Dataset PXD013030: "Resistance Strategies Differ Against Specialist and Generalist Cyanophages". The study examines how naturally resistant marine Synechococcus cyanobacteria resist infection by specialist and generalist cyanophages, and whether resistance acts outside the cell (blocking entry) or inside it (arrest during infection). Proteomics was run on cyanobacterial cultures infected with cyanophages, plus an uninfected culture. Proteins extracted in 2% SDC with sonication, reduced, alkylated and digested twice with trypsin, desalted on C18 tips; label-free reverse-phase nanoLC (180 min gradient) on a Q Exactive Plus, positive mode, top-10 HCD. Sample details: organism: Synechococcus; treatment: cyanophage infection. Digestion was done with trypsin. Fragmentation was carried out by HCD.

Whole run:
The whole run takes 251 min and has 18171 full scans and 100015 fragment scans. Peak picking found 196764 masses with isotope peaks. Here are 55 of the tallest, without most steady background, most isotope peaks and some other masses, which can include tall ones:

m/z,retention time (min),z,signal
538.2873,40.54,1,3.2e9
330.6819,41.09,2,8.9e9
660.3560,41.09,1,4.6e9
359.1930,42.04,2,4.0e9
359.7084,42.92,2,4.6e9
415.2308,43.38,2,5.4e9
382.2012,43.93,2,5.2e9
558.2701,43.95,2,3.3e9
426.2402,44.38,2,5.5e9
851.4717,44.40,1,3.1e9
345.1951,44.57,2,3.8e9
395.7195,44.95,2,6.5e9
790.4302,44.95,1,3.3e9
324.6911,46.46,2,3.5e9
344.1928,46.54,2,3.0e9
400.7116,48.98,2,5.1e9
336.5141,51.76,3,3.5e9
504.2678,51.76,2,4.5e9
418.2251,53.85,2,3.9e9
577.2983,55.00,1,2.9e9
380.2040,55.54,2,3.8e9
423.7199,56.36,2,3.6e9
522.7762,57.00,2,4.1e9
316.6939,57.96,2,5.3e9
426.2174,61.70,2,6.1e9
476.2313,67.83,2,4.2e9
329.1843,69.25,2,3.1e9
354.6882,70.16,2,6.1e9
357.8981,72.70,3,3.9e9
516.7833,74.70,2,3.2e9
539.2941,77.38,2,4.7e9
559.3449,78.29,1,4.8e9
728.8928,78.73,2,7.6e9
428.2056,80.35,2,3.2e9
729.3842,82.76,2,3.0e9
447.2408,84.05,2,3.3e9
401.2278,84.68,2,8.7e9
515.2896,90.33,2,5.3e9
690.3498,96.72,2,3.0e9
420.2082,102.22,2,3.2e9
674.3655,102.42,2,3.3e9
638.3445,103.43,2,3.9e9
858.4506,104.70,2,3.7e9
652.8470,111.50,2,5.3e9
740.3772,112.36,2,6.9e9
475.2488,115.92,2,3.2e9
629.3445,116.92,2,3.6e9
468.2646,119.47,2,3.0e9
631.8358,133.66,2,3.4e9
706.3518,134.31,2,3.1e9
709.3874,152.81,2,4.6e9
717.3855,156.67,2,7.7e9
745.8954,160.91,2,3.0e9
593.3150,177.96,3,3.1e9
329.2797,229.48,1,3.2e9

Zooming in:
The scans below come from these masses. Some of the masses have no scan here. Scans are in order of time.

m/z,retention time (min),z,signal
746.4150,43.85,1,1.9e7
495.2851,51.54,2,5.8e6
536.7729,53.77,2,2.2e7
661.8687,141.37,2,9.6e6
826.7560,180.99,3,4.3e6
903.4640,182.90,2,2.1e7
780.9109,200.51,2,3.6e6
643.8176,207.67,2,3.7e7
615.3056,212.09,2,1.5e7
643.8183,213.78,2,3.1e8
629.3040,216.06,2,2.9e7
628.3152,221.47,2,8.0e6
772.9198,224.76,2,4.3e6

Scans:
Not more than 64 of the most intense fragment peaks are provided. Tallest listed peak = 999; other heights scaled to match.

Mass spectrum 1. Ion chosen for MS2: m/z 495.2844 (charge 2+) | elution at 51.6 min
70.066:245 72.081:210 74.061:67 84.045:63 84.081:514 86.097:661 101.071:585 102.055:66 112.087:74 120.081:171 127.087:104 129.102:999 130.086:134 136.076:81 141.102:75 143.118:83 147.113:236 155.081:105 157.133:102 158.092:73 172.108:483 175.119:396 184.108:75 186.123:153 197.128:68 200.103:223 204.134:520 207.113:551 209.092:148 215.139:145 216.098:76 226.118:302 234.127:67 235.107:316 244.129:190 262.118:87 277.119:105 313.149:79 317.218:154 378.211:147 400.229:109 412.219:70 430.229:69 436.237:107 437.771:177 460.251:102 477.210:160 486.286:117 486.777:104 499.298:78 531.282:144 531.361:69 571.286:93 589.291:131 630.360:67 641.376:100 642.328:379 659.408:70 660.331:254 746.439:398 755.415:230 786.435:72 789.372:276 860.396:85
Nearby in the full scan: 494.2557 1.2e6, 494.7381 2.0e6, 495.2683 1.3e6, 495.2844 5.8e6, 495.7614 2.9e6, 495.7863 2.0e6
Likeliest peptide: DKSQTLIGK
Match probability: 0.99
Peak annotations:
- y1, 147.113
- y2, 204.134
- y3, 317.218
- y6, 659.408
- y7, 746.439
- y8^2, 437.771
- b2, 244.129
- b7, 786.435
- y1-H2O, 129.102
- y1-NH3, 130.086
- y2-H2O, 186.123
- b2-H2O, 226.118
- b3-H2O, 313.149
- int SQTL, 430.229
- immonium T, 74.061
- immonium Q-NH3, 84.045
- immonium K-NH3, 84.081
- immonium L/I, 86.097
- immonium Q, 101.071

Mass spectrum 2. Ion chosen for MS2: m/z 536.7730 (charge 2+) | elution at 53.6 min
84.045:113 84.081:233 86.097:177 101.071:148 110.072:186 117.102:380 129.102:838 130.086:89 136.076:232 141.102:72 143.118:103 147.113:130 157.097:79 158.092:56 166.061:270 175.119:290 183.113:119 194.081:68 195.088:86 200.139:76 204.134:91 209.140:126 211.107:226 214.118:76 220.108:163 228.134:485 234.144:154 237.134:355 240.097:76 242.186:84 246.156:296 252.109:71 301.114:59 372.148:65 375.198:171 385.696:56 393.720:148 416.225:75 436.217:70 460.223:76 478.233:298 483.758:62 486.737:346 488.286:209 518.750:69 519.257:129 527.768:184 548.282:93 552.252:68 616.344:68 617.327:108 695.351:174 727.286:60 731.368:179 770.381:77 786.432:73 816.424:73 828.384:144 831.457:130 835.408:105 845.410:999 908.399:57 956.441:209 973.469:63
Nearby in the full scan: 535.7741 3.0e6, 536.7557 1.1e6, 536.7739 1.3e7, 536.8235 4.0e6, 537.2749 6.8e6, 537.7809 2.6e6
Likeliest peptide: VQNNELEAR
Match probability: 0.99
Peak annotations:
- y1, 175.119
- y2, 246.156
- y3, 375.198
- y4, 488.286
- y5, 617.327
- y6, 731.368
- y7, 845.410
- y8, 973.469
- b2, 228.134
- y1-NH3, 158.092
- y7-NH3, 828.384
- y8-NH3, 956.441
- y8-H2O^2, 478.233
- b2-NH3, 211.107
- a2, 200.139
- prec-H2O^2, 527.768
- immonium E-H2O, 84.045
- immonium L/I, 86.097
- immonium Q, 101.071

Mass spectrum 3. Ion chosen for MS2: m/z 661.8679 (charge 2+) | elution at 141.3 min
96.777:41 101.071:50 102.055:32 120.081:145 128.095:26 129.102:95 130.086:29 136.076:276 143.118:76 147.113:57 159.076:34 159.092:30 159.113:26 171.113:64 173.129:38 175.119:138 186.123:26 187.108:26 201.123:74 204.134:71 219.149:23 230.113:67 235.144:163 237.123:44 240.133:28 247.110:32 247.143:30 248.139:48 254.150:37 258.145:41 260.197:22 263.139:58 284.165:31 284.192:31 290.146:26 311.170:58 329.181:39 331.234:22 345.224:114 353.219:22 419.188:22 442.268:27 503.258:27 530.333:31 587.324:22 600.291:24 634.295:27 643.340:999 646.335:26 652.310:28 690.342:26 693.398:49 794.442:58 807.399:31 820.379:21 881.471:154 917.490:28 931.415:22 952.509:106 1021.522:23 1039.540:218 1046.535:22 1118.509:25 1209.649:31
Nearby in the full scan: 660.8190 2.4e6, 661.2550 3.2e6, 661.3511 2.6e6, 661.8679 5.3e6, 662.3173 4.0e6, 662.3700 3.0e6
Likeliest peptide: LGISASTYAQALK
Match probability: 0.99
Peak annotations:
- y1, 147.113
- y2, 260.197
- y3, 331.234
- y5, 530.333
- y6, 693.398
- y7, 794.442
- y8, 881.471
- y9, 952.509
- y10, 1039.540
- y12, 1209.649
- b2, 171.113
- b3, 284.192
- b5, 442.268
- y1-H2O, 129.102
- y1-NH3, 130.086
- y10-H2O, 1021.522
- b4-H2O, 353.219
- a2, 143.118
- int GIS-H2O, 240.133
- int GIS, 258.145
- int GISA, 329.181
- immonium Q, 101.071
- immonium Y, 136.076

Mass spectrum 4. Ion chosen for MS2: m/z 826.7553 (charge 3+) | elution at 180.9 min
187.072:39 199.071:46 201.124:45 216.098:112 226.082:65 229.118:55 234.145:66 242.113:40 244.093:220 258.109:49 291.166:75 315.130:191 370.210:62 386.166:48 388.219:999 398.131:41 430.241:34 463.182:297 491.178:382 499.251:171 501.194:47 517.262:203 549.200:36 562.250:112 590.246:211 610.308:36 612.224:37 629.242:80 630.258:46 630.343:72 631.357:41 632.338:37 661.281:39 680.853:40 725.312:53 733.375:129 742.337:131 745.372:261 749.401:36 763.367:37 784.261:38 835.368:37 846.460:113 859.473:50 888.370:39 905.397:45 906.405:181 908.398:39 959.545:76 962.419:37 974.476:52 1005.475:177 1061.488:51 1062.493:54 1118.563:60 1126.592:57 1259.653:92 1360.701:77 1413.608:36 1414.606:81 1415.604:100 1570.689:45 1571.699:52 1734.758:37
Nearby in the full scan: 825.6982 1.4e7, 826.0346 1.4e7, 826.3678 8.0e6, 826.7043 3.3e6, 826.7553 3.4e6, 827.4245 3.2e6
Likeliest peptide: KAM[+15.9949]LEDMAVLTN[+0.9840]GQLITEDAGLK
Match probability: 0.85
Close rivals: another sequence or form [0.15]
Peak annotations:
- y7, 733.375
- y8, 846.460
- y9, 959.545
- y12, 1259.653
- y13, 1360.701
- y13^2, 680.853
- b7, 835.368
- b8, 906.405
- b9, 1005.475
- b10, 1118.563
- b11^2, 610.308

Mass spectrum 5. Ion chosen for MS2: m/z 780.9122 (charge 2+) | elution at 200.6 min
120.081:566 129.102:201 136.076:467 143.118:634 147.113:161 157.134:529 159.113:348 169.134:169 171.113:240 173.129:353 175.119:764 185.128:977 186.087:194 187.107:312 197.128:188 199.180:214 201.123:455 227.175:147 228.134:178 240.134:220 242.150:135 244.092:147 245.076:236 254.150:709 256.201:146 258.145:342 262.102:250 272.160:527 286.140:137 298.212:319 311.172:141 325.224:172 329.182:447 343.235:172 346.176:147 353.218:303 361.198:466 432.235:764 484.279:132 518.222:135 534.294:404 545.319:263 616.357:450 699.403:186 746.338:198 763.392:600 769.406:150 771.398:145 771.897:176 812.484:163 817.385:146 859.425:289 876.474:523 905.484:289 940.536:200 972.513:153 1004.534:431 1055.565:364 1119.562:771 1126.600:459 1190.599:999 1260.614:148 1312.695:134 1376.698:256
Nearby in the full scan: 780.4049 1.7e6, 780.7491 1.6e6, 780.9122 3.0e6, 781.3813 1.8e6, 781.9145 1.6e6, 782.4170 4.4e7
Likeliest peptide: IASVADQLM[+15.9949]ALAWR
Match probability: 0.99
Peak annotations:
- y1, 175.119
- y2, 361.198
- y3, 432.235
- y4, 545.319
- y5, 616.357
- y6, 763.392
- y7, 876.474
- y8, 1004.534
- y9, 1119.562
- y10, 1190.599
- y12, 1376.698
- b2, 185.128
- b3, 272.160
- y8-CH4SO, 940.536
- y9-CH4SO, 1055.565
- y10-CH4SO, 1126.600
- y12-CH4SO, 1312.695
- b3-H2O, 254.150
- b4-H2O, 353.218
- a2, 157.134
- int VA-CO, 143.118
- int SV-CO, 159.113
- int VA, 171.113
- int SV, 187.107
- int ASV-H2O, 240.134
- int QL, 242.150
- int DQ, 244.092
- int ASV, 258.145
- int VAD, 286.140
- int ASVA, 329.182

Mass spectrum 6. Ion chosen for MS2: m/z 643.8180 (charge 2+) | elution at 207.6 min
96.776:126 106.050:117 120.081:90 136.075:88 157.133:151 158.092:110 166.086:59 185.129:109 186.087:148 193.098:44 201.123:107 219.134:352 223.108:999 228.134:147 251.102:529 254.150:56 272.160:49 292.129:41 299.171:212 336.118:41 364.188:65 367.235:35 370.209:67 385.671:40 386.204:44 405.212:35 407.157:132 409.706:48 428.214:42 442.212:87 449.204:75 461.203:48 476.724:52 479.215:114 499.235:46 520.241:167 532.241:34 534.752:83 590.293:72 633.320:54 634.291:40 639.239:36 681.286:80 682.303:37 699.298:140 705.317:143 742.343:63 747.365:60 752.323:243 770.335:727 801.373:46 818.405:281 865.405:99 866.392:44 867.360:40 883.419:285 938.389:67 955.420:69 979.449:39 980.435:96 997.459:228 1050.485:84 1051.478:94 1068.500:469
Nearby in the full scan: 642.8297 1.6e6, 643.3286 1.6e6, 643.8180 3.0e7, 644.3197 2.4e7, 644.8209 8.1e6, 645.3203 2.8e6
Likeliest peptide: SYLD[+57.0215]YAINALS
Match probability: 0.30
Close rivals: another sequence or form [0.70]
Peak annotations:
- y1, 106.050
- y2, 219.134
- b2, 251.102
- b3, 364.188
- b5, 699.298
- b6, 770.335
- b7, 883.419
- b8, 997.459
- b9, 1068.500
- y2-H2O, 201.123
- y3-H2O, 272.160
- y4-H2O, 386.204
- b5-H2O, 681.286
- b6-H2O, 752.323
- b7-H2O, 865.405
- b8-H2O, 979.449
- b8-NH3, 980.435
- b9-H2O, 1050.485
- b9-NH3, 1051.478
- a2, 223.108
- a6, 742.343
- int AI-CO, 157.133
- int NA-CO, 158.092
- int AI, 185.129
- int NA, 186.087
- int IN, 228.134
- int AIN, 299.171
- int D[+57.0215]Y, 336.118
- int AINA, 370.209
- int D[+57.0215]YA, 407.157
- int YLD[+57.0215], 449.204
- int LD[+57.0215]YA, 520.241
- immonium Y, 136.075

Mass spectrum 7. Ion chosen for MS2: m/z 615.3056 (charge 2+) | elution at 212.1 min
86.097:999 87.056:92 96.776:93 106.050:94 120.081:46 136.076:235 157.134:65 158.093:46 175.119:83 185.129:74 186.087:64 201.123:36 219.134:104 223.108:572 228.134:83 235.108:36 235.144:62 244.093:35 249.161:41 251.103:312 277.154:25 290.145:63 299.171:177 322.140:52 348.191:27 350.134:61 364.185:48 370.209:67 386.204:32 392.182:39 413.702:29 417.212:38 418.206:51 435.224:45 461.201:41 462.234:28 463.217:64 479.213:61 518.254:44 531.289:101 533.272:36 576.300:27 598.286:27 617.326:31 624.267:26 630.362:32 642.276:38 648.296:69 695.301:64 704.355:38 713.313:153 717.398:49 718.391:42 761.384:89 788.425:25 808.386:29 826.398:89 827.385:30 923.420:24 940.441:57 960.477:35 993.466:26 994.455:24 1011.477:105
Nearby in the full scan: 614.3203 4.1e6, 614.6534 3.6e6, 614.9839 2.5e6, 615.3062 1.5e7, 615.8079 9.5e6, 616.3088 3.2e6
Likeliest peptide: SYLDYAINALS
Match probability: 0.99
Peak annotations:
- y1, 106.050
- y2, 219.134
- b2, 251.103
- b3, 364.185
- b4, 479.213
- b5, 642.276
- b6, 713.313
- b7, 826.398
- b8, 940.441
- b9, 1011.477
- y2-H2O, 201.123
- y4-H2O, 386.204
- b4-H2O, 461.201
- b5-H2O, 624.267
- b6-H2O, 695.301
- b7-H2O, 808.386
- b8-NH3, 923.420
- b9-H2O, 993.466
- b9-NH3, 994.455
- a2, 223.108
- int AI-CO, 157.134
- int NA-CO, 158.093
- int AI, 185.129
- int NA, 186.087
- int IN, 228.134
- int YA, 235.108
- int YL-CO, 249.161
- int YL, 277.154
- int AIN, 299.171
- int YAI, 348.191
- int DYA, 350.134
- int AINA, 370.209
- int YLD, 392.182
- int YAIN, 462.234
- int LDYA, 463.217
- immonium L/I, 86.097
- immonium N, 87.056
- immonium Y, 136.076

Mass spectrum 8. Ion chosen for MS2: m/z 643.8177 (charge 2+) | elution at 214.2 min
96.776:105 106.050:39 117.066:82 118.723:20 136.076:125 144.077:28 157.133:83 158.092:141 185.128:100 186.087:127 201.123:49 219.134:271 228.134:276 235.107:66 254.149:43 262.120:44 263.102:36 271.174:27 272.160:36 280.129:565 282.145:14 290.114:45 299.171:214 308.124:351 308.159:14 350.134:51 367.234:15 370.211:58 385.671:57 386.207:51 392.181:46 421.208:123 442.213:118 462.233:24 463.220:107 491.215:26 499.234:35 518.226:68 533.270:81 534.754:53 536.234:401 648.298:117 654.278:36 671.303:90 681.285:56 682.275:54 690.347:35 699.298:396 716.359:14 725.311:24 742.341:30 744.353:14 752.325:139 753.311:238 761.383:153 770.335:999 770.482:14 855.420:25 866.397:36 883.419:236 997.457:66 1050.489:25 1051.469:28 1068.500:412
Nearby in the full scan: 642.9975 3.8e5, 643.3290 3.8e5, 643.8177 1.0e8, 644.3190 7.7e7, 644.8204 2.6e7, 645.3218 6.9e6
Compared with scan 7, the neutral mass is about 57.02 Da heavier. Recurring here: scan 7's y1 and y2. Shifted by that mass: scan 7's b2 to 308.124, b3 to 421.208, b4 to 536.234, b5 to 699.298, b6 to 770.335.
Likeliest peptide: [+57.0215]-SYLDYAINALS
Match probability: 0.75
Close rivals: another sequence or form [0.25]
Peak annotations:
- y1, 106.050
- y2, 219.134
- b2, 308.124
- b3, 421.208
- b4, 536.234
- b5, 699.298
- b6, 770.335
- b7, 883.419
- b8, 997.457
- b9, 1068.500
- y2-H2O, 201.123
- y3-H2O, 272.160
- y4-H2O, 386.207
- b2-H2O, 290.114
- b4-H2O, 518.226
- b5-H2O, 681.285
- b6-H2O, 752.325
- b9-H2O, 1050.489
- b9-NH3, 1051.469
- a1, 117.066
- a2, 280.129
- a5, 671.303
- a6, 742.341
- a7, 855.420
- int AI-CO, 157.133
- int NA-CO, 158.092
- int AI, 185.128
- int NA, 186.087
- int IN, 228.134
- int YA, 235.107
- int AIN, 299.171
- int DYA, 350.134
- int AINA, 370.211
- int YLD, 392.181
- int YAIN, 462.233
- int LDYA, 463.220
- immonium Y, 136.076

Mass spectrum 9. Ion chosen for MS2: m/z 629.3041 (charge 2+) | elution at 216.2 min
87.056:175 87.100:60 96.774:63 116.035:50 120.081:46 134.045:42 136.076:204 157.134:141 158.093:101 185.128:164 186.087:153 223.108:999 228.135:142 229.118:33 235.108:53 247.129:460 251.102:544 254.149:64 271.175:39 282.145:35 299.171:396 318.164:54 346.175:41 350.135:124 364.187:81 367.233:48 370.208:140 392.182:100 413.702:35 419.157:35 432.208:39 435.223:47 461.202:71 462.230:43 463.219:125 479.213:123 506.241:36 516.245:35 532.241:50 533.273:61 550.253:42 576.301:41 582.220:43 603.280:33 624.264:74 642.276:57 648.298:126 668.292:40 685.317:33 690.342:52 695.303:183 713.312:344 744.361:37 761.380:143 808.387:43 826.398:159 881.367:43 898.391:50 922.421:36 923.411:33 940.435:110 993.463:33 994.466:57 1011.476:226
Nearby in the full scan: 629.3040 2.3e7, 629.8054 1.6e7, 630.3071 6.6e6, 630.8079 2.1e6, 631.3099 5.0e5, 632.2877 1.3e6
Relative to scan 7, the neutral mass is about 28.00 Da heavier. The peaks in common include that scan's b2, b3, b4, b5, b6, b7, b8 and b9. Shifted by that mass: that scan's y1 to 134.045, y2 to 247.129.
Likeliest peptide: SYLDYAINALS[+27.9949]
Match probability: 0.90
Peak annotations:
- y1, 134.045
- y2, 247.129
- y3, 318.164
- y4, 432.208
- b2, 251.102
- b3, 364.187
- b4, 479.213
- b5, 642.276
- b6, 713.312
- b7, 826.398
- b8, 940.435
- b9, 1011.476
- y1-H2O, 116.035
- y2-H2O, 229.118
- y7-H2O, 761.380
- b3-H2O, 346.175
- b4-H2O, 461.202
- b5-H2O, 624.264
- b6-H2O, 695.303
- b7-H2O, 808.387
- b8-H2O, 922.421
- b8-NH3, 923.411
- b9-H2O, 993.463
- a2, 223.108
- a6, 685.317
- int AI-CO, 157.134
- int NA-CO, 158.093
- int AI, 185.128
- int NA, 186.087
- int IN, 228.135
- int YA, 235.108
- int AIN, 299.171
- int DYA, 350.135
- int AINA, 370.208
- int YLD, 392.182
- int YAIN, 462.230
- int LDYA, 463.219
- immonium N, 87.056
- immonium Y, 136.076

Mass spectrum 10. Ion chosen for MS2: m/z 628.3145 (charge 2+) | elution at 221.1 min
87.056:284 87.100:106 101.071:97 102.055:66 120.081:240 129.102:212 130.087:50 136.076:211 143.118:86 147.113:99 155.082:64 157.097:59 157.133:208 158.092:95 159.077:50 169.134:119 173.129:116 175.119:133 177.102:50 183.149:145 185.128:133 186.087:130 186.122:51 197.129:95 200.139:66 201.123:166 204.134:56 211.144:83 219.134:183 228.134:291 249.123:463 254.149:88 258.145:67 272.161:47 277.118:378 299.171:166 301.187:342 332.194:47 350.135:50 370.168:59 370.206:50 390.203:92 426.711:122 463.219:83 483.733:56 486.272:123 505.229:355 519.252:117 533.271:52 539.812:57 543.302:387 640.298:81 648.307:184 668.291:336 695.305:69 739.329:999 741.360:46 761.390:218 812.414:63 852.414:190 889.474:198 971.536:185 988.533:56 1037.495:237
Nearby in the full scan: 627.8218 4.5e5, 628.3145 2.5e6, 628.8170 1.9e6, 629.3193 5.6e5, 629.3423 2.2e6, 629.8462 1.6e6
Against scan 7, this peptide measures about 26.02 Da heavier. The peaks in common include scan 7's y2. Moved by the same mass: that scan's b2 to 277.118, b3 to 390.203, b4 to 505.229, b5 to 668.291, b6 to 739.329.
Likeliest peptide: [+26.0157]-SYLDYAINALS
Match probability: 0.90
Peak annotations:
- y2, 219.134
- b2, 277.118
- b3, 390.203
- b4, 505.229
- b5, 668.291
- b6, 739.329
- b7, 852.414
- b9, 1037.495
- y2-H2O, 201.123
- y3-H2O, 272.161
- a2, 249.123
- a5, 640.298
- int AIN, 299.171
- int DYA, 350.135
- int AINA, 370.206
- int LDYA, 463.219
- immonium N, 87.056
- immonium Y, 136.076

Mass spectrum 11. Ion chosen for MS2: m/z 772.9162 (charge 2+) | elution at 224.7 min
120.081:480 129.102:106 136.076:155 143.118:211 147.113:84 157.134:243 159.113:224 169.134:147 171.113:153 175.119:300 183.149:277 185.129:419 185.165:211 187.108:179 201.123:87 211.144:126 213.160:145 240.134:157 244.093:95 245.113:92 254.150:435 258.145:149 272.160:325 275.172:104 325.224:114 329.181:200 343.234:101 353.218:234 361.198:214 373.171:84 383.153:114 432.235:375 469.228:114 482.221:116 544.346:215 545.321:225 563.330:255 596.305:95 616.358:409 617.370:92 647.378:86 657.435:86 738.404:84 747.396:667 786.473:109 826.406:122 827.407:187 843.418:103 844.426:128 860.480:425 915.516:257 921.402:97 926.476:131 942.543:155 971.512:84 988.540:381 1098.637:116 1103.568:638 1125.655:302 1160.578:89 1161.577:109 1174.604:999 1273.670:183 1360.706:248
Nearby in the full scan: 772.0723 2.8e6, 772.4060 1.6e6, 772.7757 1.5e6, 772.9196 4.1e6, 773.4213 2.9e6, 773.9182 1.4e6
Relative to scan 5, this peptide measures about 15.99 Da lighter. Recurring here: that scan's b2, b3, y1, y2, y3, y4 and y5. Shifted by that mass: that scan's y6 to 747.396, y7 to 860.480, y8 to 988.540, y9 to 1103.568, y10 to 1174.604.
Likeliest peptide: IASVADQLMALAWR
Match probability: 0.99
Peak annotations:
- y1, 175.119
- y2, 361.198
- y3, 432.235
- y4, 545.321
- y5, 616.358
- y6, 747.396
- y7, 860.480
- y8, 988.540
- y9, 1103.568
- y10, 1174.604
- y11, 1273.670
- y12, 1360.706
- b2, 185.129
- b3, 272.160
- y8-NH3, 971.512
- b3-H2O, 254.150
- b4-H2O, 353.218
- a2, 157.134
- int VA-CO, 143.118
- int SV-CO, 159.113
- int VA, 171.113
- int SV, 187.108
- int ASV-H2O, 240.134
- int DQ, 244.093
- int ASV, 258.145
- int ASVA, 329.181
- int SVAD, 373.171
Another precursor seems to contribute: LVTYGIVAGDVTPIEEIGVIGAK (3+, m/z 772.10): y1 147.113, b2 213.160, y3 275.172, y6 544.346, b6 647.378, y8 786.473, y9 915.516, y11 1125.655

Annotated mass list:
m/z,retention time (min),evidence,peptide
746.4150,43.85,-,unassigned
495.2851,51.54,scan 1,DKSQTLIGK
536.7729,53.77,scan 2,VQNNELEAR
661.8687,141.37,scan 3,LGISASTYAQALK
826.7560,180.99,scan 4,KAM[+15.9949]LEDMAVLTN[+0.9840]GQLITEDAGLK
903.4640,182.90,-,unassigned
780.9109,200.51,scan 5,IASVADQLM[+15.9949]ALAWR
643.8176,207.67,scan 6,SYLD[+57.0215]YAINALS (only a guess)
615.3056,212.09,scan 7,SYLDYAINALS
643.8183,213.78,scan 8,[+57.0215]-SYLDYAINALS (uncertain)
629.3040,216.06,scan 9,SYLDYAINALS[+27.9949]
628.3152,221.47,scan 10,[+26.0157]-SYLDYAINALS
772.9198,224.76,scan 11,IASVADQLMALAWR